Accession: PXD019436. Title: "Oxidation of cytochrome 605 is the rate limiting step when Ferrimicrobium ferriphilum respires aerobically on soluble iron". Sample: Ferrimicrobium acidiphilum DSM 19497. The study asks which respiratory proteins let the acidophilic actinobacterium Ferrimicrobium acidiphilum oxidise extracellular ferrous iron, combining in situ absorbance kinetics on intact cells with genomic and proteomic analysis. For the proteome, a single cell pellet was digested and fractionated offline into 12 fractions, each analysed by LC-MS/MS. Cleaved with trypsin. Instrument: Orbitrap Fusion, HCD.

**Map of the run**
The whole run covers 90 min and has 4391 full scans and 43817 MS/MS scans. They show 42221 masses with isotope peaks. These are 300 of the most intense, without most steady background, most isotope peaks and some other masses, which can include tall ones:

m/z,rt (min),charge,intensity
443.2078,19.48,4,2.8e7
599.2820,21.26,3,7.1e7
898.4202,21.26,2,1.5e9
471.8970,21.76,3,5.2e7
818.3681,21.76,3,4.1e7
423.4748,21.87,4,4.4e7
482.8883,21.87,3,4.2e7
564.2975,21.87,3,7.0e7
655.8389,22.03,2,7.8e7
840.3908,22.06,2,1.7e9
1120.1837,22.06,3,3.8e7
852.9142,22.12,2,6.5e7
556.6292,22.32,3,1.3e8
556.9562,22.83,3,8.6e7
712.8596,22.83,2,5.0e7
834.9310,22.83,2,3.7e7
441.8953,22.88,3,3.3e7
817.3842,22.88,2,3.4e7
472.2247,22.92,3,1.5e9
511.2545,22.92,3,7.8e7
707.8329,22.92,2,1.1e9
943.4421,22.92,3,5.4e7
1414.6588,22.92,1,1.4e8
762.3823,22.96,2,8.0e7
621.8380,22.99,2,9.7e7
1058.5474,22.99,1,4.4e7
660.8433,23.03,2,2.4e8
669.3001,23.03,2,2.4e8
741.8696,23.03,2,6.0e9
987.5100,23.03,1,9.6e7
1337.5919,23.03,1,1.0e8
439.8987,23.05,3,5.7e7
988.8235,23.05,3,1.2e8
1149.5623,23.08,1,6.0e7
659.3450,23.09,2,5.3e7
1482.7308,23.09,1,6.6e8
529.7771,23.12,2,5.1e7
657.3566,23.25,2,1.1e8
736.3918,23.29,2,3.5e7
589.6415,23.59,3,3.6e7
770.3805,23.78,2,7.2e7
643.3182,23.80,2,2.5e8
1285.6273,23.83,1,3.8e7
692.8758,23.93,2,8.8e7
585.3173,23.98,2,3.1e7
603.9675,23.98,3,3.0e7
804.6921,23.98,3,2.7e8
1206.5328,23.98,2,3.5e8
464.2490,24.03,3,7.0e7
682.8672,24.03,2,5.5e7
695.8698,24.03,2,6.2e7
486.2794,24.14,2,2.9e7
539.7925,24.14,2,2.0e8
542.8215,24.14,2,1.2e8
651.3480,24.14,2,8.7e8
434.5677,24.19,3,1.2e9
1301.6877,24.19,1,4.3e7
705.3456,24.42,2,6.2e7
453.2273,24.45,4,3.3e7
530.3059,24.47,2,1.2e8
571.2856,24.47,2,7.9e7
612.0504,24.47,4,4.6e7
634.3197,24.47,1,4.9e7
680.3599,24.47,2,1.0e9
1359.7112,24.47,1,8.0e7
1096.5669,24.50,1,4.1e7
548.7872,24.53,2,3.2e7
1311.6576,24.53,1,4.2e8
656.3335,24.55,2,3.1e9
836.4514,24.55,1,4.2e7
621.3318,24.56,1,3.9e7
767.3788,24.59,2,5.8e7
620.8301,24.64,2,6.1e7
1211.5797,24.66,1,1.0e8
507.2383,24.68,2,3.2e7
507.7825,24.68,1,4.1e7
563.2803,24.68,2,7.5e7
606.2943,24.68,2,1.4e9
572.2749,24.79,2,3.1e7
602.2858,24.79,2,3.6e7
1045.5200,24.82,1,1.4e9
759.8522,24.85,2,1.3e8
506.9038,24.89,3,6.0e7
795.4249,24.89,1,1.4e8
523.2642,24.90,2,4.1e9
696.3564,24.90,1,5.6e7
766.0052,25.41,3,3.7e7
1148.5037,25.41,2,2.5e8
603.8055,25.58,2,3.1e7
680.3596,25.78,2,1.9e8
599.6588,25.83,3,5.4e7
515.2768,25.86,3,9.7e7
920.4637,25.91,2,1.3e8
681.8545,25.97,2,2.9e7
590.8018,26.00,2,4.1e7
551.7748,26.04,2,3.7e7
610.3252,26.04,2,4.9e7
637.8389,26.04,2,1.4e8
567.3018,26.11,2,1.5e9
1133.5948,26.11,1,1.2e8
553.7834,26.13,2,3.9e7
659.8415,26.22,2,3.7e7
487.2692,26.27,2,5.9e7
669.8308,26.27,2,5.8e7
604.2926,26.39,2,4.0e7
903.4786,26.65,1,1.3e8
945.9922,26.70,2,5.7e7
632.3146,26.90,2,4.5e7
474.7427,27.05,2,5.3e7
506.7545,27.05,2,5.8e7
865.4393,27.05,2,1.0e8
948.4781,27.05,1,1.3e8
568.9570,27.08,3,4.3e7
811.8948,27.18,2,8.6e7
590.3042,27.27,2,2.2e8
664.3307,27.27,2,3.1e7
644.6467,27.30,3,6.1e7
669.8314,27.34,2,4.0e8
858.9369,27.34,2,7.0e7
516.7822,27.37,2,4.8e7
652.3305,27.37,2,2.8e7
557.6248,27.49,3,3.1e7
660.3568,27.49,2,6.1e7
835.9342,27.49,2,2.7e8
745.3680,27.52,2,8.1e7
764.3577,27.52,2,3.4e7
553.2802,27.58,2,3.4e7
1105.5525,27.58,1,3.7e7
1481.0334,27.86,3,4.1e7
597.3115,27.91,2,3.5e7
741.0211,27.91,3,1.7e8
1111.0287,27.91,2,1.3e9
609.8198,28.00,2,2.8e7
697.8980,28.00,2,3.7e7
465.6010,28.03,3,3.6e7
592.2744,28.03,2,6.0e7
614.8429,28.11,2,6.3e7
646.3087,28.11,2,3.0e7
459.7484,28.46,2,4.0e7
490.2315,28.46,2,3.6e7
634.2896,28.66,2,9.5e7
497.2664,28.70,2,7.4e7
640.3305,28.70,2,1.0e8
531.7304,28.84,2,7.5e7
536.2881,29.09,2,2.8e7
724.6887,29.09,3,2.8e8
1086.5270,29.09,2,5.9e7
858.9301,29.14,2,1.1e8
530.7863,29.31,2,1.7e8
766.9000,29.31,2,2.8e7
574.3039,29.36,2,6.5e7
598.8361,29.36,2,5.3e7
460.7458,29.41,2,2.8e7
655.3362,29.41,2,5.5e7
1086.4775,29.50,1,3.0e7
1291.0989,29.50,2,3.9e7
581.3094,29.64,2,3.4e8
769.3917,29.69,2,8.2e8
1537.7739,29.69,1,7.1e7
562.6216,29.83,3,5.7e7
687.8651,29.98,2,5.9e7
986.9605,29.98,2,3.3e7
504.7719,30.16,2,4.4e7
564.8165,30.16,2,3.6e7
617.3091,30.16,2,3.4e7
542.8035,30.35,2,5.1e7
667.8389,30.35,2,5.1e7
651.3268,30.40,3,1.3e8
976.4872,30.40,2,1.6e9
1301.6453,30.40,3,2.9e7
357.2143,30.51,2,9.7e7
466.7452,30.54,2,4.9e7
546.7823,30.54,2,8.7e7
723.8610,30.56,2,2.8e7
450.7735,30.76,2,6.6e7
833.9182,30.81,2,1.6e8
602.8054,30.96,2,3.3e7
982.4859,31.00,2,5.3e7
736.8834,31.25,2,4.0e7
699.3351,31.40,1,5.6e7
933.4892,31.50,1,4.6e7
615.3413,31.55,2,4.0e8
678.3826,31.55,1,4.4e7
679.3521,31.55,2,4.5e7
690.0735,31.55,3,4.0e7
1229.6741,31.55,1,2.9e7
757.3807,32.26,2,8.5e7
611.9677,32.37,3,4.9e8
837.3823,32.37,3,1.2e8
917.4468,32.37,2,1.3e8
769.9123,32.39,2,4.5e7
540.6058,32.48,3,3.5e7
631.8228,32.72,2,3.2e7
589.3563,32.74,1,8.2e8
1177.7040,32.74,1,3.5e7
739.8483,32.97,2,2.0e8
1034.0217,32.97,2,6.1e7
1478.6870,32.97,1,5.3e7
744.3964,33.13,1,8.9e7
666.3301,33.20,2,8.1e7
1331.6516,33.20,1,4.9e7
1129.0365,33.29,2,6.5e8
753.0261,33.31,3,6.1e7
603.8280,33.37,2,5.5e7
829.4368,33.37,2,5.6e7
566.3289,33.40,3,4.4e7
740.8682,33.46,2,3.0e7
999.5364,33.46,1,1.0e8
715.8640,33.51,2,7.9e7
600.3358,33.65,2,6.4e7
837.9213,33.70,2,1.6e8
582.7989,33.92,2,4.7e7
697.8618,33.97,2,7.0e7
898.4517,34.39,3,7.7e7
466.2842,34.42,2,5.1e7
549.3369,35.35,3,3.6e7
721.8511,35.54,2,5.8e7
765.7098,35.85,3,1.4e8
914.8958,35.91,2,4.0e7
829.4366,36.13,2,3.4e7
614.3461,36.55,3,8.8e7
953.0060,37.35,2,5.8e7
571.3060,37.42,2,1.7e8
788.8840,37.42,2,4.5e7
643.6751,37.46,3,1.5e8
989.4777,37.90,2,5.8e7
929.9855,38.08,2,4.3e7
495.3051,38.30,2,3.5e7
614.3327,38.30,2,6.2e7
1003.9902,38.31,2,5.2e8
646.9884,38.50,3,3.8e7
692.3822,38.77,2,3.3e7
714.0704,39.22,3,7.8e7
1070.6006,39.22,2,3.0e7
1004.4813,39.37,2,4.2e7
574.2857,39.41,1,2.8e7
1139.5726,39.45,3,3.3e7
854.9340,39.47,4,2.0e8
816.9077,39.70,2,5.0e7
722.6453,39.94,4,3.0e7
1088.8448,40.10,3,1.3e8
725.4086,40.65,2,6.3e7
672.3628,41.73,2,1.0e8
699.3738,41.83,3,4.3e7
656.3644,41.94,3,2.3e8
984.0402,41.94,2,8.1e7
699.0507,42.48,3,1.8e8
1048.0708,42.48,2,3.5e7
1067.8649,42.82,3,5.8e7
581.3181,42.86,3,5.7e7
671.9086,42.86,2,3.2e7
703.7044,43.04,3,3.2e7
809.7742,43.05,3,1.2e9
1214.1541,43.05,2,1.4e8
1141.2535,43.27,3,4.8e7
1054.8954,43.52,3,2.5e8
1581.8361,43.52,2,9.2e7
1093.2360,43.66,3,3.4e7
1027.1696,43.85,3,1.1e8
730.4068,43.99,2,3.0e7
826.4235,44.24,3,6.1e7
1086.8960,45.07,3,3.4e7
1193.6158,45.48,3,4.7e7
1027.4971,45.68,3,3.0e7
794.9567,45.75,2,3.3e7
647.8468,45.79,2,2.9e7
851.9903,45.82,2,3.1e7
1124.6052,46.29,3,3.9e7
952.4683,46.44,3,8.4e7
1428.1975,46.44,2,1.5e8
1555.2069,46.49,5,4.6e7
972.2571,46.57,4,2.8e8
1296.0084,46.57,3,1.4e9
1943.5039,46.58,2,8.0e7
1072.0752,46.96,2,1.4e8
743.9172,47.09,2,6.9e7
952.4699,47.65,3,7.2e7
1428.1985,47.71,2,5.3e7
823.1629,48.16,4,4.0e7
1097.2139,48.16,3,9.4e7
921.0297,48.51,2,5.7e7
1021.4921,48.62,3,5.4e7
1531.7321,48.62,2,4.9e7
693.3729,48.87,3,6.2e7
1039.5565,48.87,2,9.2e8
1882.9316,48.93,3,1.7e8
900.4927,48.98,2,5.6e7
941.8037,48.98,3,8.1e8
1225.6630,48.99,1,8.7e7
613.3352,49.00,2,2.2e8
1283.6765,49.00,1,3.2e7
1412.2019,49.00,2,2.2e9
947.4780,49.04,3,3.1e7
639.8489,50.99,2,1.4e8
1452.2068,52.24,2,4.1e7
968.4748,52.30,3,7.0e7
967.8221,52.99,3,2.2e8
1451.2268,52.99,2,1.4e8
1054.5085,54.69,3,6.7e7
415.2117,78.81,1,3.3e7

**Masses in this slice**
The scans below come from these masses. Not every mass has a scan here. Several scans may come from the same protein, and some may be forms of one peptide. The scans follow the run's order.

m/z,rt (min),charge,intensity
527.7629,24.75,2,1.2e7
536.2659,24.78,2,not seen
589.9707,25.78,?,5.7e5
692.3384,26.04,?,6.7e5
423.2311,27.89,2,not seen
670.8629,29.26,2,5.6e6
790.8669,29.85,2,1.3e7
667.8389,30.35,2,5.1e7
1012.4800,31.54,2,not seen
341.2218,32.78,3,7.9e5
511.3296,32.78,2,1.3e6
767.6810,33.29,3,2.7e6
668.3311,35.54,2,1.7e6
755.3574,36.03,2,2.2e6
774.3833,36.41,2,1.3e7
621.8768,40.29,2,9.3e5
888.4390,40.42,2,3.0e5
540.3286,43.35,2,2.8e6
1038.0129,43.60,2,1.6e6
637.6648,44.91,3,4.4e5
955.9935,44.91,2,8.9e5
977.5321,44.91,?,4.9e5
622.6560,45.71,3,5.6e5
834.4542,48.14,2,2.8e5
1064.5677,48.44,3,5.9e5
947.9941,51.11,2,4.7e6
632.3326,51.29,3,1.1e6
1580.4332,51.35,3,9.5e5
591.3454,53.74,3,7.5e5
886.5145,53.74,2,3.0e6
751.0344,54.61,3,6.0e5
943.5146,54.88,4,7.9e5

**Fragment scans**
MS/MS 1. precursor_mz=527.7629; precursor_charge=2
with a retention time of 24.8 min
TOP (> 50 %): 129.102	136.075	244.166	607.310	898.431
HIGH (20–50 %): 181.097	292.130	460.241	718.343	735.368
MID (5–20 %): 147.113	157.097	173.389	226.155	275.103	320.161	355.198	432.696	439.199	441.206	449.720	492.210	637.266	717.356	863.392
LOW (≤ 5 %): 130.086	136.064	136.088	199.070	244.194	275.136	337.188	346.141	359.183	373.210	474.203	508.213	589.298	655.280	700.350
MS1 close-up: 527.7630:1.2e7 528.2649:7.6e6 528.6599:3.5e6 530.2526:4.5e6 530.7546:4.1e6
Leading candidate: GVYQFSQ[+0.9840]PK
Estimated probability: 99%
From: Uncharacterized protein (FEAC_24340, A0A0D8FRA0)
Annotation:
m/z 607.31: y5
m/z 136.08: imm. Y
m/z 898.43: y7
m/z 129.10: a2
m/z 244.17: y2
m/z 735.37: y6
m/z 292.13: internal-YQ
m/z 718.34: y6-NH3
m/z 460.24: y4
m/z 157.10: b2
m/z 449.72: y7 2+
m/z 355.20: y3-H2O
m/z 226.16: y2-H2O
m/z 441.21: y7-NH3 2+
m/z 717.36: y6-H2O
m/z 439.20: internal-YQF
m/z 320.16: b3
m/z 492.21: internal-QFSQ[+0.9840]
m/z 147.11: y1
m/z 359.18: y6-H2O 2+
m/z 589.30: y5-H2O
m/z 373.21: y3
m/z 130.09: y1-NH3

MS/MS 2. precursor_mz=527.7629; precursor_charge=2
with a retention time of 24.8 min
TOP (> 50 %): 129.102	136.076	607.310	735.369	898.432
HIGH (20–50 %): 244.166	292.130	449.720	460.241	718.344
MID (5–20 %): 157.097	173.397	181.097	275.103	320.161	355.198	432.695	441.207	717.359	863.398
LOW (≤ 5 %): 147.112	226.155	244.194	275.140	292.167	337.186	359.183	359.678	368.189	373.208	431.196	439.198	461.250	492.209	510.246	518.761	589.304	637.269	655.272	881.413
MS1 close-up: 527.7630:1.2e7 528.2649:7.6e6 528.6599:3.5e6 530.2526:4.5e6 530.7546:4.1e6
The same precursor as scan 1 and at about the same time. Shared peaks include scan 1's y1, y2, y3, y4, y5, y6, y7 and y7 2+.
Leading candidate: GVYQFSQ[+0.9840]PK
Estimated probability: 99%
From: Uncharacterized protein (FEAC_24340, A0A0D8FRA0)
Annotation:
m/z 898.43: y7
m/z 607.31: y5
m/z 136.08: imm. Y
m/z 129.10: a2
m/z 735.37: y6
m/z 244.17: y2
m/z 292.13: internal-YQ
m/z 449.72: y7 2+
m/z 718.34: y6-NH3
m/z 460.24: y4
m/z 157.10: b2
m/z 441.21: y7-NH3 2+
m/z 355.20: y3-H2O
m/z 320.16: b3
m/z 717.36: y6-H2O
m/z 226.16: y2-H2O
m/z 492.21: internal-QFSQ[+0.9840]
m/z 518.76: precursor-H2O 2+
m/z 359.18: y6-H2O 2+
m/z 373.21: y3
m/z 439.20: internal-YQF
m/z 368.19: y6 2+
m/z 589.30: y5-H2O
m/z 147.11: y1
m/z 359.68: y6-NH3 2+
m/z 881.41: y7-NH3
m/z 431.20: b4-NH3
m/z 292.17: a3

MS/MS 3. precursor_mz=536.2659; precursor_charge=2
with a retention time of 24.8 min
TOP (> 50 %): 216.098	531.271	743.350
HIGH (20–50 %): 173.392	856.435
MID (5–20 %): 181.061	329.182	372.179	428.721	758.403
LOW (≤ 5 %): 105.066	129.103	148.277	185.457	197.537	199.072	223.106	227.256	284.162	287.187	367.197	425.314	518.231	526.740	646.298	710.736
Leading candidate: SQLPDPAGMR
Estimated probability: 90%
From: Mycothiol S-conjugate amidase (mca4, A0A0D8FSH4)
Annotation:
m/z 743.35: y7
m/z 216.10: b2
m/z 531.27: y5
m/z 856.44: y8
m/z 329.18: b3
m/z 372.18: y7 2+
m/z 428.72: y8 2+
m/z 646.30: y6
m/z 199.07: b2-NH3

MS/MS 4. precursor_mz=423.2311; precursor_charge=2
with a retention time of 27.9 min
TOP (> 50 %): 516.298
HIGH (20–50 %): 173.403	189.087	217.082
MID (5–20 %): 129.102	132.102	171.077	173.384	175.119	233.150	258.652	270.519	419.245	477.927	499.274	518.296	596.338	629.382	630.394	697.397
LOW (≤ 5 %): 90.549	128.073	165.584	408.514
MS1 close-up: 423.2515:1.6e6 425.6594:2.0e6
Leading candidate: SEIPMIR
Estimated probability: 99%
From: Mycothiol S-conjugate amidase (mca4, A0A0D8FSH4)
Annotation:
m/z 516.30: y4
m/z 217.08: b2
m/z 189.09: a2
m/z 629.38: y5
m/z 258.65: y4 2+
m/z 499.27: y4-NH3
m/z 175.12: y1
m/z 419.25: y3

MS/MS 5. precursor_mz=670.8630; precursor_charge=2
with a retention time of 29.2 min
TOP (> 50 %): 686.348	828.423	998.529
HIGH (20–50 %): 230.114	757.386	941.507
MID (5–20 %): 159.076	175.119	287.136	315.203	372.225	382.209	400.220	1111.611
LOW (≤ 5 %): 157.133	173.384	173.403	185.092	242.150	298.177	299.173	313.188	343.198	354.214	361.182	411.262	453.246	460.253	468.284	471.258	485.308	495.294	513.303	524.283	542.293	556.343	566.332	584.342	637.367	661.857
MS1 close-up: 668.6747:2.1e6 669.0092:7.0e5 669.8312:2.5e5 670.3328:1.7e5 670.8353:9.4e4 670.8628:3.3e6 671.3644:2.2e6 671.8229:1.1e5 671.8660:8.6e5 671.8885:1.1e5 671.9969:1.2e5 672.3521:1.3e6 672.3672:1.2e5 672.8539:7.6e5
Leading candidate: TGAIGLAAPEVADR
Estimated probability: 99%
From: NAD-specific glutamate dehydrogenase (gdhB, A0A0D8FYP6)
Annotation:
m/z 998.53: y10
m/z 828.42: y8
m/z 686.35: y6
m/z 757.39: y7
m/z 230.11: b3
m/z 941.51: y9
m/z 400.22: b5
m/z 315.20: a4
m/z 159.08: b2
m/z 1111.61: y11
m/z 382.21: b5-H2O
m/z 175.12: y1
m/z 372.23: a5
m/z 566.33: b7-H2O
m/z 485.31: a6
m/z 471.26: y9 2+
m/z 495.29: b6-H2O
m/z 343.20: b4
m/z 513.30: b6
m/z 460.25: y4
m/z 637.37: b8-H2O
m/z 584.34: b7
m/z 242.15: internal-GAI
m/z 556.34: a7
m/z 313.19: internal-GLAA
m/z 661.86: precursor-H2O 2+
m/z 361.18: y3
m/z 299.17: internal-GAIG

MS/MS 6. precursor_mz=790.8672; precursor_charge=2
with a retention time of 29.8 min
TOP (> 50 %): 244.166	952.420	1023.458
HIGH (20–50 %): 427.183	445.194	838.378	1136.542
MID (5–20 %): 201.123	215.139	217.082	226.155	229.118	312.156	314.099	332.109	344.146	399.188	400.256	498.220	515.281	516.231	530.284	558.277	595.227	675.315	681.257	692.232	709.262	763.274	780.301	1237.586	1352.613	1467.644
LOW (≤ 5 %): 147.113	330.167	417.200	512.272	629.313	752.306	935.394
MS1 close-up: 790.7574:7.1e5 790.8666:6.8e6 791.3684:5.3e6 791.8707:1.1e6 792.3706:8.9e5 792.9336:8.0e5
Leading candidate: IDDTLANYC[+57.0215]DGVPK
Estimated probability: 99%
From: NAD-specific glutamate dehydrogenase (gdhB, A0A0D8FYP6)
Annotation:
m/z 1023.46: y9
m/z 244.17: y2
m/z 952.42: y8
m/z 1136.54: y10
m/z 445.19: b4
m/z 427.18: b4-H2O
m/z 838.38: y7
m/z 344.15: b3
m/z 675.32: y6
m/z 332.11: internal-DDT
m/z 229.12: b2
m/z 1467.64: y13
m/z 400.26: y4
m/z 1352.61: y12
m/z 1237.59: y11
m/z 314.10: internal-DDT-H2O
m/z 530.28: a5
m/z 226.16: y2-H2O
m/z 217.08: internal-DT
m/z 312.16: internal-DTL-H2O
m/z 201.12: a2
m/z 558.28: b5
m/z 515.28: y5
m/z 215.14: internal-TL
m/z 147.11: y1
m/z 935.39: y8-NH3
m/z 330.17: internal-DTL
m/z 417.20: a4
m/z 629.31: b6

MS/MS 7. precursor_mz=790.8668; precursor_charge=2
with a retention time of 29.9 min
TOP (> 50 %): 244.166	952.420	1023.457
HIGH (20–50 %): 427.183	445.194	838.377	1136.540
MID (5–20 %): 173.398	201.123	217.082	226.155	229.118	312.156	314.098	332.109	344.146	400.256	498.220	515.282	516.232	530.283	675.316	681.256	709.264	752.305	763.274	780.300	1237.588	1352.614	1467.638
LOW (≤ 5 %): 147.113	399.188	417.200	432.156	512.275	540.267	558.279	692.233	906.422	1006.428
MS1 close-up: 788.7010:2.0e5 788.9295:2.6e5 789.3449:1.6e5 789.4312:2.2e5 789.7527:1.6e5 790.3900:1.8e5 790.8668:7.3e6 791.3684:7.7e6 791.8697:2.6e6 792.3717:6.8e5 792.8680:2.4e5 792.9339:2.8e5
The same precursor as scan 6 and at about the same time. The peaks in common include scan 6's y6, y7, y8, y9, y10, y11, y12 and y13.
Leading candidate: IDDTLANYC[+57.0215]DGVPK
Estimated probability: 99%
From: NAD-specific glutamate dehydrogenase (gdhB, A0A0D8FYP6)
Annotation:
m/z 1023.46: y9
m/z 244.17: y2
m/z 952.42: y8
m/z 1136.54: y10
m/z 445.19: b4
m/z 427.18: b4-H2O
m/z 838.38: y7
m/z 344.15: b3
m/z 332.11: internal-DDT
m/z 675.32: y6
m/z 400.26: y4
m/z 1352.61: y12
m/z 1467.64: y13
m/z 229.12: b2
m/z 314.10: internal-DDT-H2O
m/z 1237.59: y11
m/z 226.16: y2-H2O
m/z 530.28: a5
m/z 201.12: a2
m/z 515.28: y5
m/z 217.08: internal-DT
m/z 147.11: y1
m/z 558.28: b5
m/z 417.20: a4
m/z 540.27: b5-H2O
m/z 432.16: internal-C[+57.0215]DGV
m/z 1006.43: y9-NH3
m/z 906.42: b8

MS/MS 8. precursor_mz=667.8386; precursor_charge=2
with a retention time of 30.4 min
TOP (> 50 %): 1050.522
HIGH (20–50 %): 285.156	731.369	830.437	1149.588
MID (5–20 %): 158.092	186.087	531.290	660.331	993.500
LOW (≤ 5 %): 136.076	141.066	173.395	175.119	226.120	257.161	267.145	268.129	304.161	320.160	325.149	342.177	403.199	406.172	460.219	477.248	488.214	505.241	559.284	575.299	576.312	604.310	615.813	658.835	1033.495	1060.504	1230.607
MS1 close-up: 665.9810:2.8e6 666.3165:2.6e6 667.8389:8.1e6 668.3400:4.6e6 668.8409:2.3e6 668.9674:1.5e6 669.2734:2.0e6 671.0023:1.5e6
Leading candidate: NAVGYVAENLER
Estimated probability: 99%
From: NAD-specific glutamate dehydrogenase (gdhB, A0A0D8FYP6)
Annotation:
m/z 1050.52: y9
m/z 731.37: y6
m/z 830.44: y7
m/z 1149.59: y10
m/z 285.16: b3
m/z 186.09: b2
m/z 993.50: y8
m/z 158.09: a2
m/z 660.33: y5
m/z 531.29: y4
m/z 342.18: b4
m/z 320.16: internal-VGY
m/z 505.24: b5
m/z 575.30: y10 2+
m/z 658.84: precursor-H2O 2+
m/z 268.13: b3-NH3
m/z 267.15: b3-H2O
m/z 488.21: b5-NH3
m/z 175.12: y1
m/z 136.08: imm. Y
m/z 257.16: a3
m/z 1033.50: y9-NH3
m/z 304.16: y2
m/z 477.25: a5
m/z 604.31: b6
m/z 325.15: b4-NH3
m/z 576.31: a6

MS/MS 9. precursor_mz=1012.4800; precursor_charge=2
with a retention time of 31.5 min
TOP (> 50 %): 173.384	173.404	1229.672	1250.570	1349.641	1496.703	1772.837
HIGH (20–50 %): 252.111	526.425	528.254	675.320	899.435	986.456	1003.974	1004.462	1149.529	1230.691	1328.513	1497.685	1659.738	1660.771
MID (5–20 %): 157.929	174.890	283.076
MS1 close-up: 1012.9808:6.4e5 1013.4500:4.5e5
Leading candidate: HNLYFVTYSSSNTSTFR
Estimated probability: 99%
From: Uncharacterized protein (FEAC_24340, A0A0D8FRA0)
Annotation:
m/z 1250.57: y11
m/z 1496.70: y13
m/z 1349.64: y12
m/z 1772.84: y15
m/z 252.11: b2
m/z 1659.74: y14
m/z 1497.69: b13-NH3
m/z 1149.53: y10
m/z 986.46: y9
m/z 1003.97: precursor-NH3 2+
m/z 675.32: b5
m/z 528.25: b4
m/z 899.44: y8

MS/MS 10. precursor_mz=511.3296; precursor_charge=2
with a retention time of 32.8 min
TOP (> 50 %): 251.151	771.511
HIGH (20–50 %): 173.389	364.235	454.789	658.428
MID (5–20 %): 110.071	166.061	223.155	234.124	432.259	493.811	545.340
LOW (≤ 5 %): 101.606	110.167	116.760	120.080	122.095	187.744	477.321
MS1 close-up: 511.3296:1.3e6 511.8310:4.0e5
Leading candidate: LHLILLGSR
Estimated probability: 99%
From: NAD-specific glutamate dehydrogenase (gdhB, A0A0D8FYP6)
Annotation:
m/z 771.51: y7
m/z 251.15: b2
m/z 658.43: y6
m/z 454.79: y8 2+
m/z 364.24: b3
m/z 545.34: y5
m/z 223.16: a2
m/z 432.26: y4
m/z 110.07: imm. H
m/z 477.32: b4

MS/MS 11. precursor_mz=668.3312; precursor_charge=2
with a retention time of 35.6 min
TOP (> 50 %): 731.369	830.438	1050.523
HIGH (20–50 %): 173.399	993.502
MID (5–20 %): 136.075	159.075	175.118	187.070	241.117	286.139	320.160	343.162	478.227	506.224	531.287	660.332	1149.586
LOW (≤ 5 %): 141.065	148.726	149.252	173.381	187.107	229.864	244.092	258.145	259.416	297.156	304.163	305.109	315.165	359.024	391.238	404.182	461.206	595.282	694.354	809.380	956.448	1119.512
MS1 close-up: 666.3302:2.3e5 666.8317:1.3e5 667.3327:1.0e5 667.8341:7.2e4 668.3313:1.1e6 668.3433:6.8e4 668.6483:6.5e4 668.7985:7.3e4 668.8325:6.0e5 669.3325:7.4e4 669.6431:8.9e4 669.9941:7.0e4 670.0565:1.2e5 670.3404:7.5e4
Compared with scan 8, this peptide measures about 0.99 Da heavier. The peaks in common include scan 8's y2, y4, y5, y6, y7, y8, y9 and y10. Shifted by that mass: scan 8's b2 to 187.07, b3 to 286.14, b4 to 343.16, b5 to 506.22.
Leading candidate: N[+0.9840]AVGYVAENLER
Estimated probability: 98%
From: NAD-specific glutamate dehydrogenase (gdhB, A0A0D8FYP6)
Annotation:
m/z 1050.52: y9
m/z 830.44: y7
m/z 731.37: y6
m/z 993.50: y8
m/z 660.33: y5
m/z 187.07: b2
m/z 136.08: imm. Y
m/z 159.08: a2
m/z 320.16: internal-VGY
m/z 506.22: b5
m/z 343.16: b4
m/z 175.12: y1
m/z 478.23: a5
m/z 531.29: y4
m/z 286.14: b3
m/z 1149.59: y10
m/z 315.17: a4
m/z 304.16: y2
m/z 258.15: a3
m/z 244.09: internal-EN

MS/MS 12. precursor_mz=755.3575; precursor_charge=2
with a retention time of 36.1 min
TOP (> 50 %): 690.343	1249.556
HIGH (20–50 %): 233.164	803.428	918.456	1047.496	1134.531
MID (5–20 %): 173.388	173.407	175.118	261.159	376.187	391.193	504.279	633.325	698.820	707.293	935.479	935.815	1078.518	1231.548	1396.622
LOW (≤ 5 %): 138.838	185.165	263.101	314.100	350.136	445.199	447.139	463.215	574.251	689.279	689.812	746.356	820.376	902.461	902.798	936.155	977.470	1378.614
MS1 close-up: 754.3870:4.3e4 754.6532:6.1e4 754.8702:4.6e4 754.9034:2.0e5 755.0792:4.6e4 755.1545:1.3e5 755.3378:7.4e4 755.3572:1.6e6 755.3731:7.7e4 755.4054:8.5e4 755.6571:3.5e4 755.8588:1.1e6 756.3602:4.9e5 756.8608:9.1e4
Leading candidate: LFDSEDLGELTN[+0.9840]R
Estimated probability: 95%
From: NAD-specific glutamate dehydrogenase (gdhB, A0A0D8FYP6)
Annotation:
m/z 1249.56: y11
m/z 690.34: y6
m/z 233.16: a2
m/z 918.46: y8
m/z 1134.53: y10
m/z 1047.50: y9
m/z 803.43: y7
m/z 261.16: b2
m/z 376.19: b3
m/z 1396.62: y12
m/z 504.28: y4
m/z 633.33: y5
m/z 707.29: b6
m/z 391.19: y3
m/z 1231.55: y11-H2O
m/z 175.12: y1
m/z 698.82: y12 2+
m/z 820.38: b7
m/z 746.36: precursor-H2O 2+
m/z 447.14: internal-DSED
m/z 263.10: internal-FD
m/z 574.25: b5-H2O
m/z 689.28: b6-H2O
m/z 350.14: internal-FDS
m/z 463.22: b4
m/z 689.81: y12-H2O 2+
m/z 1378.61: y12-H2O

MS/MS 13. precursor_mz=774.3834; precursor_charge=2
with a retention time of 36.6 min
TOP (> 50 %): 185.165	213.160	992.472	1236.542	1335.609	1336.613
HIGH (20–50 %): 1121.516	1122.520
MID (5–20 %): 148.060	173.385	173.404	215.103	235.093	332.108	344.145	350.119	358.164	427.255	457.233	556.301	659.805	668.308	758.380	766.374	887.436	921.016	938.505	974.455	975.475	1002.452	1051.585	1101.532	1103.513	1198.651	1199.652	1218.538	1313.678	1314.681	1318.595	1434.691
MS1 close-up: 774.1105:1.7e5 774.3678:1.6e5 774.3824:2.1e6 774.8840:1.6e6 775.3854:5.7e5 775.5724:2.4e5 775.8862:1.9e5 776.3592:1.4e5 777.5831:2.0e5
Leading candidate: LVVDEPERLFDSE
Estimated probability: 99%
From: NAD-specific glutamate dehydrogenase (gdhB, A0A0D8FYP6)
Annotation:
m/z 1336.61: y11 isotope
m/z 992.47: y8
m/z 1335.61: y11
m/z 185.17: a2
m/z 213.16: b2
m/z 1236.54: y10
m/z 1122.52: y9 isotope
m/z 1121.52: y9
m/z 1314.68: b11 isotope
m/z 235.09: y2
m/z 1199.65: b10 isotope
m/z 1313.68: b11
m/z 1198.65: b10
m/z 344.15: internal-VDE
m/z 215.10: internal-VD
m/z 1103.51: y9-H2O
m/z 427.26: b4
m/z 1051.59: b9
m/z 148.06: y1
m/z 938.51: b8
m/z 350.12: y3
m/z 974.46: y8-H2O
m/z 556.30: b5
m/z 1318.60: y11-NH3
m/z 1218.54: y10-H2O
m/z 332.11: y3-H2O
m/z 766.37: y6
m/z 668.31: y11 2+
m/z 1434.69: y12

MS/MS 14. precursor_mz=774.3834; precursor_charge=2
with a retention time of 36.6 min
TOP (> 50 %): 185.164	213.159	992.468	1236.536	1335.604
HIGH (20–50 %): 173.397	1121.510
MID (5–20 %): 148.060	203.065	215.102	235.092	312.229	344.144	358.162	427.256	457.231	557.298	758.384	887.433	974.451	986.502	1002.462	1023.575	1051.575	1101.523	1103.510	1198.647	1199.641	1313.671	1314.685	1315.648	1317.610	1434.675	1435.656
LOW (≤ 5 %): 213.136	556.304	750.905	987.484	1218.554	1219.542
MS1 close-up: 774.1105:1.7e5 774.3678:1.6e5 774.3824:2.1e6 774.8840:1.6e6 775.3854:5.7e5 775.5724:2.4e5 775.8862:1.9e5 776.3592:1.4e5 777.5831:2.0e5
Same precursor as scan 13 and at about the same time. Recurring here: that scan's b11, y1, y2, y8, y9, y10, y11 and y12.
Leading candidate: LVVDEPERLFDSE
Estimated probability: 99%
From: NAD-specific glutamate dehydrogenase (gdhB, A0A0D8FYP6)
Annotation:
m/z 992.47: y8
m/z 1335.60: y11
m/z 185.16: a2
m/z 213.16: b2
m/z 1236.54: y10
m/z 1121.51: y9
m/z 235.09: y2
m/z 215.10: internal-VD
m/z 1199.64: b10 isotope
m/z 758.38: internal-PERLFD
m/z 1314.69: b11 isotope
m/z 1198.65: b10
m/z 1313.67: b11
m/z 1051.58: b9
m/z 148.06: y1
m/z 312.23: b3
m/z 344.14: internal-VDE
m/z 974.45: y8-H2O
m/z 427.26: b4
m/z 1434.68: y12
m/z 203.07: internal-DS
m/z 1023.58: a9

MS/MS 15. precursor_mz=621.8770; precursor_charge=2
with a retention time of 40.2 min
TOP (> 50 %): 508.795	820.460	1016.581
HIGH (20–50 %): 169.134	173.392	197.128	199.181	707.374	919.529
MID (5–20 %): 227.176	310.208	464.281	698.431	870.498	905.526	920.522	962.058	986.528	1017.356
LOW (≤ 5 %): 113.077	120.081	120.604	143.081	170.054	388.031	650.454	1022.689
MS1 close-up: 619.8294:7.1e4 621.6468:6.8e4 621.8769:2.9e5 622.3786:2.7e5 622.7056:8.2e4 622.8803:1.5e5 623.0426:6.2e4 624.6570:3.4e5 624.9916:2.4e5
Leading candidate: ILPVIENFGLK
Estimated probability: 99%
From: NAD-specific glutamate dehydrogenase (gdhB, A0A0D8FYP6)
Annotation:
m/z 508.80: y9 2+
m/z 820.46: y7
m/z 1016.58: y9
m/z 919.53: y8
m/z 169.13: internal-PV-CO
m/z 197.13: internal-PV
m/z 199.18: a2
m/z 707.37: y6
m/z 227.18: b2
m/z 120.08: imm. F

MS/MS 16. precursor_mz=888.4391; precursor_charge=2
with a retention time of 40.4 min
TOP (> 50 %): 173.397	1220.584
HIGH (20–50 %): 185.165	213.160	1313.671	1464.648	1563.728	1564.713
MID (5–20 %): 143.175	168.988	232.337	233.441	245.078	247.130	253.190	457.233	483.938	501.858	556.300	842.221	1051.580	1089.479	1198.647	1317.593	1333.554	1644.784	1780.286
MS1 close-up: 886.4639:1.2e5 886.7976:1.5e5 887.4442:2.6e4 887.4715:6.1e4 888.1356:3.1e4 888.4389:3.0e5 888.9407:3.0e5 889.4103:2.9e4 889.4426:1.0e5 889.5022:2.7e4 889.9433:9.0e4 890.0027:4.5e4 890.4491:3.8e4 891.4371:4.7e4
Relative to scan 13, this peptide measures about 228.11 Da heavier. Shared peaks include that scan's b2, b5, b9, b10 and b11. Moved by the same mass: scan 13's y8 to 1220.58 (y10 here), y10 to 1464.65 (y12 here), y11 to 1563.73 (y13 here).
Leading candidate: LVVDEPERLFDSEDL
Estimated probability: 99%
From: NAD-specific glutamate dehydrogenase (gdhB, A0A0D8FYP6)
Annotation:
m/z 1220.58: y10
m/z 1464.65: y12
m/z 213.16: b2
m/z 1563.73: y13
m/z 185.17: a2
m/z 1313.67: b11
m/z 1198.65: b10
m/z 1051.58: b9
m/z 556.30: b5
m/z 247.13: y2
m/z 1644.78: b14
m/z 245.08: internal-DE

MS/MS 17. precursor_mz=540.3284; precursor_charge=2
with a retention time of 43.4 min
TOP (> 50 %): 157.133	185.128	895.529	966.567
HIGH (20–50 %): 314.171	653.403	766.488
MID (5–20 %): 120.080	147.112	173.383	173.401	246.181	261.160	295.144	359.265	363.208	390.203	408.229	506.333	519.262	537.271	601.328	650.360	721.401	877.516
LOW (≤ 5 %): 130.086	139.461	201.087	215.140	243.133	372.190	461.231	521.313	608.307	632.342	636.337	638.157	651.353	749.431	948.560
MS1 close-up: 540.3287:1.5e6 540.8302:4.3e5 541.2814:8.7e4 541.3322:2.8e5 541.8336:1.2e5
Leading candidate: LAELFFLVK
Estimated probability: 99%
From: Mycothiol S-conjugate amidase (mca4, A0A0D8FSH4)
Annotation:
m/z 895.53: y7
m/z 966.57: y8
m/z 157.13: a2
m/z 185.13: b2
m/z 766.49: y6
m/z 653.40: y5
m/z 314.17: b3
m/z 408.23: internal-LFF
m/z 506.33: y4
m/z 359.27: y3
m/z 537.27: internal-ELFF
m/z 246.18: y2
m/z 877.52: y7-H2O
m/z 147.11: y1
m/z 120.08: imm. F
m/z 261.16: internal-LF
m/z 390.20: internal-ELF
m/z 295.14: internal-FF
m/z 521.31: internal-LFFL
m/z 130.09: y1-NH3
m/z 215.14: internal-EL-CO
m/z 201.09: internal-AE
m/z 372.19: internal-ELF-H2O
m/z 948.56: y8-H2O
m/z 243.13: internal-EL

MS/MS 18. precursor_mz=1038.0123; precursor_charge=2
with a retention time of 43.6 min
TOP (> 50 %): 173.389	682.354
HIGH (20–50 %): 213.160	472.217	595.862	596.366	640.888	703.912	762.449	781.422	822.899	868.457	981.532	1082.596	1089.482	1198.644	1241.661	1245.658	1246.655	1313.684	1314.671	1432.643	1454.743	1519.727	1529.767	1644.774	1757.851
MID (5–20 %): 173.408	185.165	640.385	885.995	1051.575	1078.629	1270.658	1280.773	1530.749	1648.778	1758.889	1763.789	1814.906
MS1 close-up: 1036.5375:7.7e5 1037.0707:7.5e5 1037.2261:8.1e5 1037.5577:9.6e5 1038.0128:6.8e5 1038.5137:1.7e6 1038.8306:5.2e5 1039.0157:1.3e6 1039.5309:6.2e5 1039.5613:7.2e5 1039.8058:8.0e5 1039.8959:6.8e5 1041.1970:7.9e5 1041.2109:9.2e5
Compared with scan 16, this peptide measures about 299.15 Da heavier. The peaks in common include scan 16's b2, b9, b10, b11 and b14. Shifted by that mass: that scan's y10 to 1519.73 (y13 here), y12 to 1763.79 (y15 here).
Leading candidate: LVVDEPERLFDSEDLGEL
Estimated probability: 99%
From: NAD-specific glutamate dehydrogenase (gdhB, A0A0D8FYP6)
Annotation:
m/z 1198.64: b10
m/z 1644.77: b14
m/z 1519.73: y13
m/z 822.90: b14 2+
m/z 1757.85: b15
m/z 1313.68: b11
m/z 213.16: b2
m/z 1529.77: b13
m/z 1648.78: y14
m/z 1051.58: b9
m/z 1763.79: y15
m/z 1814.91: b16
m/z 185.17: a2

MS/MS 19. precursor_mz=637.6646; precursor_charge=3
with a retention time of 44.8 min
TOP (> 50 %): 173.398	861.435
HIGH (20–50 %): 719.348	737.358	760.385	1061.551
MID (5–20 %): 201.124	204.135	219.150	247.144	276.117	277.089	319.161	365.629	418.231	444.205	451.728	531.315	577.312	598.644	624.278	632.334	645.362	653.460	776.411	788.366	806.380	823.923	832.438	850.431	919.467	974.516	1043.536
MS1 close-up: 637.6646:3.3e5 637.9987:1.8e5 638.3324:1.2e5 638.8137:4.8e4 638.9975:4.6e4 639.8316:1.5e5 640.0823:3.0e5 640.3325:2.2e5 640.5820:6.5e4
Leading candidate: VFM[+15.9949]ETLLSLTDNLVDGK
Estimated probability: 99%
From: NAD-specific glutamate dehydrogenase (gdhB, A0A0D8FYP6)
Annotation:
m/z 861.44: y8
m/z 760.39: y7
m/z 1061.55: y10
m/z 719.35: b6-H2O
m/z 737.36: b6
m/z 974.52: y9
m/z 319.16: y3
m/z 919.47: b8-H2O
m/z 645.36: y6
m/z 1043.54: y10-H2O
m/z 204.14: y2
m/z 418.23: y4
m/z 850.43: b7
m/z 531.32: y5
m/z 823.92: y15-H2O 2+
m/z 832.44: b7-H2O
m/z 247.14: b2
m/z 277.09: internal-M[+15.9949]E
m/z 624.28: b5
m/z 219.15: a2
m/z 201.12: internal-LS

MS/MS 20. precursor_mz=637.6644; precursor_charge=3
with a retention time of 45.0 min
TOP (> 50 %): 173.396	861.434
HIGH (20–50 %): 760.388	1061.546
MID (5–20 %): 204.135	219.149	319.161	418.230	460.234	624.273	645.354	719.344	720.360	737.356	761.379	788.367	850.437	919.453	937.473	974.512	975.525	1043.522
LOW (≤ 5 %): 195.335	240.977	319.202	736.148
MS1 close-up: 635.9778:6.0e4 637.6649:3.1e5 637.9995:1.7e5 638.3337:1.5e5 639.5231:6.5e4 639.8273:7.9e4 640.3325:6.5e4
Same precursor as scan 19 and at about the same time. The peaks in common include scan 19's y2, y3, y4, y6, y7, y8, y9 and y10.
Leading candidate: VFM[+15.9949]ETLLSLTDNLVDGK
Estimated probability: 99%
From: NAD-specific glutamate dehydrogenase (gdhB, A0A0D8FYP6)
Annotation:
m/z 861.43: y8
m/z 760.39: y7
m/z 1061.55: y10
m/z 737.36: b6
m/z 719.34: b6-H2O
m/z 645.35: y6
m/z 319.16: y3
m/z 919.45: b8-H2O
m/z 219.15: a2
m/z 418.23: y4
m/z 850.44: b7
m/z 204.14: y2
m/z 937.47: b8
m/z 624.27: b5
m/z 974.51: y9

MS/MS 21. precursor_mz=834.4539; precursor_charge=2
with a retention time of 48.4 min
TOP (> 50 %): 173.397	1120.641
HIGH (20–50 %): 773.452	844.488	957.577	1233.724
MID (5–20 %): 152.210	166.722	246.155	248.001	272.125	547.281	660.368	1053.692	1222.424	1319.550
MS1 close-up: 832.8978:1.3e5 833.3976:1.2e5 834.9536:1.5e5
Leading candidate: AAEYIYLALLVSDAR
Estimated probability: 99%
From: NAD-specific glutamate dehydrogenase (gdhB, A0A0D8FYP6)
Annotation:
m/z 1120.64: y10
m/z 844.49: y8
m/z 957.58: y9
m/z 773.45: y7
m/z 1233.72: y11
m/z 660.37: y6
m/z 272.13: b3
m/z 246.16: y2
m/z 547.28: y5

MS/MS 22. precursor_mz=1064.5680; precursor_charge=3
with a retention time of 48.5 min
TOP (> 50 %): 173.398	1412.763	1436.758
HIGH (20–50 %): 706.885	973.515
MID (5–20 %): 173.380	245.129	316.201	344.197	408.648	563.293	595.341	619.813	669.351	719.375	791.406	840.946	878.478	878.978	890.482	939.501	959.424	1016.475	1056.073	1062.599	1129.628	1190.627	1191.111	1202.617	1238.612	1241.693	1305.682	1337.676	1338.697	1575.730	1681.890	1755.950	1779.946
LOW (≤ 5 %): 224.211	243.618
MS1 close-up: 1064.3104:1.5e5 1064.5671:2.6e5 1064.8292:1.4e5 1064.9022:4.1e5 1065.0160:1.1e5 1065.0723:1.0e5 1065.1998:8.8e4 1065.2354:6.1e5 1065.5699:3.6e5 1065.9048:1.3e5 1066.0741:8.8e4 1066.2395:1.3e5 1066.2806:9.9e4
Leading candidate: SYGGVHPALGALDVVPFVPLGATPLEAAVSMR
Estimated probability: 90%
From: glutamate formimidoyltransferase (FEAC_18680, A0A0D8FTV9)
Annotation:
m/z 1412.76: y14
m/z 1436.76: b15
m/z 973.52: y9
m/z 706.89: y14 2+
m/z 1779.95: b18
m/z 1755.95: y17
m/z 1202.62: y12
m/z 669.35: b14 2+
m/z 619.81: b13 2+
m/z 878.98: y17 2+ isotope
m/z 245.13: internal-PF
m/z 1337.68: b14
m/z 840.95: b17 2+
m/z 344.20: internal-VPF
m/z 878.48: y17 2+
m/z 1238.61: b13
m/z 890.48: b18 2+
m/z 563.29: y5

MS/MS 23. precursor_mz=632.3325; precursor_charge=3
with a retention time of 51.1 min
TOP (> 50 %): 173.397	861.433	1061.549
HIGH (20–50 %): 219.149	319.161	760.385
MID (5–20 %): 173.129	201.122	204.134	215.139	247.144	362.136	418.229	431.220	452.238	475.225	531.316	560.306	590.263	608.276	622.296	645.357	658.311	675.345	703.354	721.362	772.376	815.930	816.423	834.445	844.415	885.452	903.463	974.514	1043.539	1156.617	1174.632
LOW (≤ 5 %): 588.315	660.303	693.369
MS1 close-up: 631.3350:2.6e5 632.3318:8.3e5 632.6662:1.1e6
Compared with scan 20, this peptide measures about 16.00 Da lighter. The peaks in common include scan 20's y2, y3, y4, y6, y7, y8, y9 and y10. Shifted by that mass: scan 20's b5 to 608.28, b6 to 721.36, b7 to 834.45.
Leading candidate: VFMETLLSLTDNLVDGK
Estimated probability: 99%
From: NAD-specific glutamate dehydrogenase (gdhB, A0A0D8FYP6)
Annotation:
m/z 861.43: y8
m/z 1061.55: y10
m/z 760.39: y7
m/z 219.15: a2
m/z 319.16: y3
m/z 721.36: b6
m/z 645.36: y6
m/z 1043.54: y10-H2O
m/z 418.23: y4
m/z 247.14: b2
m/z 974.51: y9
m/z 204.13: y2
m/z 903.46: b8-H2O
m/z 703.35: b6-H2O
m/z 1174.63: y11
m/z 1156.62: y11-H2O
m/z 590.26: b5-H2O
m/z 362.14: internal-MET
m/z 608.28: b5
m/z 834.45: b7
m/z 531.32: y5
m/z 215.14: internal-TL
m/z 173.13: internal-LS-CO
m/z 201.12: internal-LS
m/z 475.23: internal-METL
m/z 431.22: y8 2+
m/z 815.93: y15-H2O 2+
m/z 693.37: a6

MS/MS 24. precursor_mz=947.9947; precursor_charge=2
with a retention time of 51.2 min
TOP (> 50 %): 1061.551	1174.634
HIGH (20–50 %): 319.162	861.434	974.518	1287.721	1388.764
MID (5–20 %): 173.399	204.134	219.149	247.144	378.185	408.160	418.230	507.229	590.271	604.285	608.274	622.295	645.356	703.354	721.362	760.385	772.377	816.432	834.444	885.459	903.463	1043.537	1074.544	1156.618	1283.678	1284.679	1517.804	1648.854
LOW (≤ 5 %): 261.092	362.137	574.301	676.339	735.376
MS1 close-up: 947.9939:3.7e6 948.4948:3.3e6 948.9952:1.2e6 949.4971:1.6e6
Same neutral mass as scan 23, at another charge and at about the same time. Recurring here: that scan's y3, y4, y6, y7, y8, y9, y10 and y11.
Leading candidate: VFMETLLSLTDNLVDGK
Estimated probability: 99%
From: NAD-specific glutamate dehydrogenase (gdhB, A0A0D8FYP6)
Annotation:
m/z 1061.55: y10
m/z 1174.63: y11
m/z 861.43: y8
m/z 974.52: y9
m/z 1287.72: y12
m/z 1388.76: y13
m/z 319.16: y3
m/z 247.14: b2
m/z 760.39: y7
m/z 721.36: b6
m/z 703.35: b6-H2O
m/z 1517.80: y14
m/z 219.15: a2
m/z 645.36: y6
m/z 204.13: y2
m/z 834.44: b7
m/z 418.23: y4
m/z 816.43: b7-H2O
m/z 507.23: b4
m/z 408.16: internal-FME
m/z 1043.54: y10-H2O
m/z 1648.85: y15
m/z 590.27: b5-H2O
m/z 903.46: b8-H2O
m/z 378.19: b3
m/z 608.27: b5
m/z 1156.62: y11-H2O
m/z 362.14: internal-MET
m/z 261.09: internal-ME

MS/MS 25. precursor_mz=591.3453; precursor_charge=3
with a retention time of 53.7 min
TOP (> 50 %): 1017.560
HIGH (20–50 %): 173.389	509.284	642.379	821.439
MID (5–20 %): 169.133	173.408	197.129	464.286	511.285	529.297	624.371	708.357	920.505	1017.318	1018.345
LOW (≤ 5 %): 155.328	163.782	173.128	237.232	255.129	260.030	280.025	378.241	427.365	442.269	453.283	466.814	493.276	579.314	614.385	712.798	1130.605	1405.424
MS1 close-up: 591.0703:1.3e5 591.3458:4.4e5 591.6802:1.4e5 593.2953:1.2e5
Leading candidate: LSLSQILPVIEN[+0.9840]FGLK
Estimated probability: 98%
From: NAD-specific glutamate dehydrogenase (gdhB, A0A0D8FYP6)
Annotation:
m/z 1017.56: y9
m/z 821.44: y7
m/z 509.28: y9 2+
m/z 642.38: b6
m/z 529.30: b5
m/z 708.36: y6
m/z 920.51: y8
m/z 511.29: b5-H2O
m/z 624.37: b6-H2O
m/z 464.29: y4
m/z 169.13: internal-PV-CO
m/z 197.13: internal-PV
m/z 442.27: internal-LSQI
m/z 579.31: y5
m/z 173.13: a2
m/z 614.39: a6

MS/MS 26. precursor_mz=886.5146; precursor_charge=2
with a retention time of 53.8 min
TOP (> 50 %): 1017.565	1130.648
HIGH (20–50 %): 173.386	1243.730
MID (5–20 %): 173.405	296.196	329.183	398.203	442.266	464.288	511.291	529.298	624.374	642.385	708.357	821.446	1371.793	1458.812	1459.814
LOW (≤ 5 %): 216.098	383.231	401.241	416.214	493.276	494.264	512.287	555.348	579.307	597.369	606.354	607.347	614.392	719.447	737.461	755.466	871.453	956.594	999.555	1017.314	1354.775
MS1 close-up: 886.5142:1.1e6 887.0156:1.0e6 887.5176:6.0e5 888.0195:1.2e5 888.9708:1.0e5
The same neutral mass as scan 25, at another charge and at about the same time. Recurring here: scan 25's b5, b6, y4, y6, y7 and y9.
Leading candidate: LSLSQILPVIEN[+0.9840]FGLK
Estimated probability: 99%
From: NAD-specific glutamate dehydrogenase (gdhB, A0A0D8FYP6)
Annotation:
m/z 1017.57: y9
m/z 1130.65: y10
m/z 1243.73: y11
m/z 642.39: b6
m/z 511.29: b5-H2O
m/z 624.37: b6-H2O
m/z 529.30: b5
m/z 1459.81: y13 isotope
m/z 329.18: internal-LSQ
m/z 1458.81: y13
m/z 442.27: internal-LSQI
m/z 1371.79: y12
m/z 821.45: y7
m/z 296.20: b3-H2O
m/z 708.36: y6
m/z 464.29: y4
m/z 755.47: b7
m/z 614.39: a6
m/z 216.10: internal-SQ
m/z 1354.78: y12-NH3
m/z 737.46: b7-H2O
m/z 401.24: b4
m/z 416.21: internal-SLSQ
m/z 383.23: b4-H2O
m/z 999.56: y9-H2O

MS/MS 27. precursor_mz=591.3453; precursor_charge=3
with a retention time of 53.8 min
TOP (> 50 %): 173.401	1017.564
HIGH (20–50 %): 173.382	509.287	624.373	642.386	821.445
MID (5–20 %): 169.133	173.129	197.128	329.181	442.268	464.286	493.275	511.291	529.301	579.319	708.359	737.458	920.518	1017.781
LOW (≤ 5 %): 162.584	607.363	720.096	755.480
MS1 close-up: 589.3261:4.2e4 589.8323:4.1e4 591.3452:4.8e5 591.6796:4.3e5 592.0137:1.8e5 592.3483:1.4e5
The same precursor as scan 25 and at about the same time. The peaks in common include that scan's b6, y4, y5, y6, y7, y8, y9 and y9 2+.
Leading candidate: LSLSQILPVIEN[+0.9840]FGLK
Estimated probability: 98%
From: NAD-specific glutamate dehydrogenase (gdhB, A0A0D8FYP6)
Annotation:
m/z 1017.56: y9
m/z 821.45: y7
m/z 642.39: b6
m/z 509.29: y9 2+
m/z 624.37: b6-H2O
m/z 708.36: y6
m/z 529.30: b5
m/z 511.29: b5-H2O
m/z 464.29: y4
m/z 920.52: y8
m/z 197.13: internal-PV
m/z 329.18: internal-LSQ
m/z 579.32: y5
m/z 442.27: internal-LSQI
m/z 169.13: internal-PV-CO
m/z 737.46: b7-H2O
m/z 173.13: a2
m/z 755.48: b7

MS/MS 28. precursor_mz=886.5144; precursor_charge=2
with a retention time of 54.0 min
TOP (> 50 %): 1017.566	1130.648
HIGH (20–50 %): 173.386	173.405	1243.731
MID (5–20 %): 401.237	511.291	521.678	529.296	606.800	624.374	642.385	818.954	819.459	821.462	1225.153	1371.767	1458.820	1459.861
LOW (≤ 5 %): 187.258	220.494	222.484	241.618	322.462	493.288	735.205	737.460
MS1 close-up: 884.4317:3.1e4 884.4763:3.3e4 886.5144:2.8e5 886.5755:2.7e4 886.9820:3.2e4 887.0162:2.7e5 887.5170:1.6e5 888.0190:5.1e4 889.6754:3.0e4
Same neutral mass as scan 25, in a different charge state and at about the same time. Recurring here: scan 25's b5, b6 and y9.
Leading candidate: LSLSQILPVIEN[+0.9840]FGLK
Estimated probability: 75%
From: NAD-specific glutamate dehydrogenase (gdhB, A0A0D8FYP6), if the peptide is right
Annotation:
m/z 1017.57: y9
m/z 1130.65: y10
m/z 1243.73: y11
m/z 642.39: b6
m/z 511.29: b5-H2O
m/z 1458.82: y13
m/z 529.30: b5
m/z 624.37: b6-H2O
m/z 401.24: b4
m/z 1371.77: y12
m/z 821.46: y15-NH3 2+
m/z 737.46: b7-H2O

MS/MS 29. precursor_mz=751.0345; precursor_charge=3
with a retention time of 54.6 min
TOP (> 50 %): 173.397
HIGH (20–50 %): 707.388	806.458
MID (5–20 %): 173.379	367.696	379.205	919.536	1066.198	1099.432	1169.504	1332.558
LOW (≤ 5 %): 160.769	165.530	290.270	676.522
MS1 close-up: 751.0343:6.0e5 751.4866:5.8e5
Leading candidate: ADGYGFQVEMAYLVSQLGFR
Estimated probability: 90%
From: Undecaprenyl-phosphate mannosyltransferase (FEAC_23820, A0A0D8FRK5)
Annotation:
m/z 707.39: y6
m/z 806.46: y7
m/z 1169.50: b11
m/z 1332.56: b12
m/z 919.54: y8
m/z 379.21: y3

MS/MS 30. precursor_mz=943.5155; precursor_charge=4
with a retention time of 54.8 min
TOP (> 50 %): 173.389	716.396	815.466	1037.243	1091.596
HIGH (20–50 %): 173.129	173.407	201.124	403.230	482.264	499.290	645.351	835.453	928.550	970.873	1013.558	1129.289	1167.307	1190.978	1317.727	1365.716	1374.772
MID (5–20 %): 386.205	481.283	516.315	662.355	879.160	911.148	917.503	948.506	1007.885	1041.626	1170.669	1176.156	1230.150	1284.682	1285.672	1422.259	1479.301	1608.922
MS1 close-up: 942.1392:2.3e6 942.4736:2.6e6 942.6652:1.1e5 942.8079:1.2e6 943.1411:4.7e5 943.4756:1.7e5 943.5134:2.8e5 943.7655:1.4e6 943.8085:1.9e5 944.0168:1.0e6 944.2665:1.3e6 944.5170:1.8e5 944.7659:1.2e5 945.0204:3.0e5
Leading candidate: SLANLYAQYLGQVFTHEVKPLEVEILVAELGAAGK
Estimated probability: 99%
From: Proteasome subunit alpha 2 (prcA2, A0A0D8FY35)
Annotation:
m/z 1091.60: y30 3+
m/z 815.47: y9
m/z 716.40: y8
m/z 1037.24: y29 3+
m/z 928.55: y10
m/z 645.35: y7
m/z 173.13: a2
m/z 499.29: b5
m/z 1317.73: y25 2+
m/z 201.12: b2
m/z 482.26: b5-NH3
m/z 1190.98: y33 3+
m/z 1365.72: b24 2+
m/z 1013.56: y28 3+
m/z 970.87: y27 3+
m/z 403.23: y5
m/z 1167.31: y32 3+
m/z 1129.29: y31 3+
m/z 1422.26: b25 2+
m/z 1608.92: y16
m/z 1041.63: y11
m/z 386.21: b4
m/z 516.32: y6
m/z 1170.67: y12
m/z 948.51: b25 3+
m/z 662.36: b6
m/z 481.28: b5-H2O

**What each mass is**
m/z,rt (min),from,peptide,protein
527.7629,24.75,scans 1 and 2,GVYQFSQ[+0.9840]PK,Uncharacterized protein (A0A0D8FRA0)
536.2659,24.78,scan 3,SQLPDPAGMR,mca4
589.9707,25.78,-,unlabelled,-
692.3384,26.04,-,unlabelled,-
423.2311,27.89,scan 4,SEIPMIR,mca4
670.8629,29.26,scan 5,TGAIGLAAPEVADR,gdhB
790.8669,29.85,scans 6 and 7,IDDTLANYC[+57.0215]DGVPK,gdhB
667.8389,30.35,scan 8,NAVGYVAENLER,gdhB
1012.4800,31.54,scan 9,HNLYFVTYSSSNTSTFR,Uncharacterized protein (A0A0D8FRA0)
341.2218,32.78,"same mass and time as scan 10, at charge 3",LHLILLGSR,gdhB
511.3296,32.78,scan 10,LHLILLGSR,gdhB
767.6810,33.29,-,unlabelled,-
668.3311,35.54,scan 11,N[+0.9840]AVGYVAENLER,gdhB
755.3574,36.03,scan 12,LFDSEDLGELTN[+0.9840]R,gdhB
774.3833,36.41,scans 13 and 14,LVVDEPERLFDSE,gdhB
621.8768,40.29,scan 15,ILPVIENFGLK,gdhB
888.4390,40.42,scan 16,LVVDEPERLFDSEDL,gdhB
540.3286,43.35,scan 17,LAELFFLVK,mca4
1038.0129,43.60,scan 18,LVVDEPERLFDSEDLGEL,gdhB
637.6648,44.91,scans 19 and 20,VFM[+15.9949]ETLLSLTDNLVDGK,gdhB
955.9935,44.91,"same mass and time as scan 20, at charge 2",VFM[+15.9949]ETLLSLTDNLVDGK,gdhB
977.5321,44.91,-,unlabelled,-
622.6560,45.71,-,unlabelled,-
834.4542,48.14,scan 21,AAEYIYLALLVSDAR,gdhB
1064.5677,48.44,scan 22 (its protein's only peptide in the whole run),SYGGVHPALGALDVVPFVPLGATPLEAAVSMR,glutamate formimidoyltransferase (A0A0D8FTV9) (rests on one peptide)
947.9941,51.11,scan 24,VFMETLLSLTDNLVDGK,gdhB
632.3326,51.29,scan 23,VFMETLLSLTDNLVDGK,gdhB
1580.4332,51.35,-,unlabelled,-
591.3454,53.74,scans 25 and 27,LSLSQILPVIEN[+0.9840]FGLK,gdhB
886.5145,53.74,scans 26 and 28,LSLSQILPVIEN[+0.9840]FGLK,gdhB
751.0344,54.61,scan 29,ADGYGFQVEMAYLVSQLGFR,Undecaprenyl-phosphate mannosyltransferase (A0A0D8FRK5)
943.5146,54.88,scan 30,SLANLYAQYLGQVFTHEVKPLEVEILVAELGAAGK,prcA2

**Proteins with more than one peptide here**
- Scans 1, 2 and 9: 2 peptides of Uncharacterized protein (FEAC_24340, A0A0D8FRA0). These scans cover residues 295-303 and 656-672 of its 683 residues.
- Scans 3, 4 and 17: 3 peptides of Mycothiol S-conjugate amidase (mca4, A0A0D8FSH4). These scans cover residues 60-66, 200-209 and 230-238 of its 240 residues.
- Scans 5, 6, 7, 8, 10, 11, 12, 13, 14, 15, 16, 18, 19, 20, 21, 23, 24, 25, 26 and 27: 12 peptides of NAD-specific glutamate dehydrogenase (gdhB, A0A0D8FYP6). These scans cover residues 320-333, 420-433, 548-572, 849-865, 1336-1350, 1387-1407 and 1531-1542 of its 1555 residues. Scan 28 may belong here too.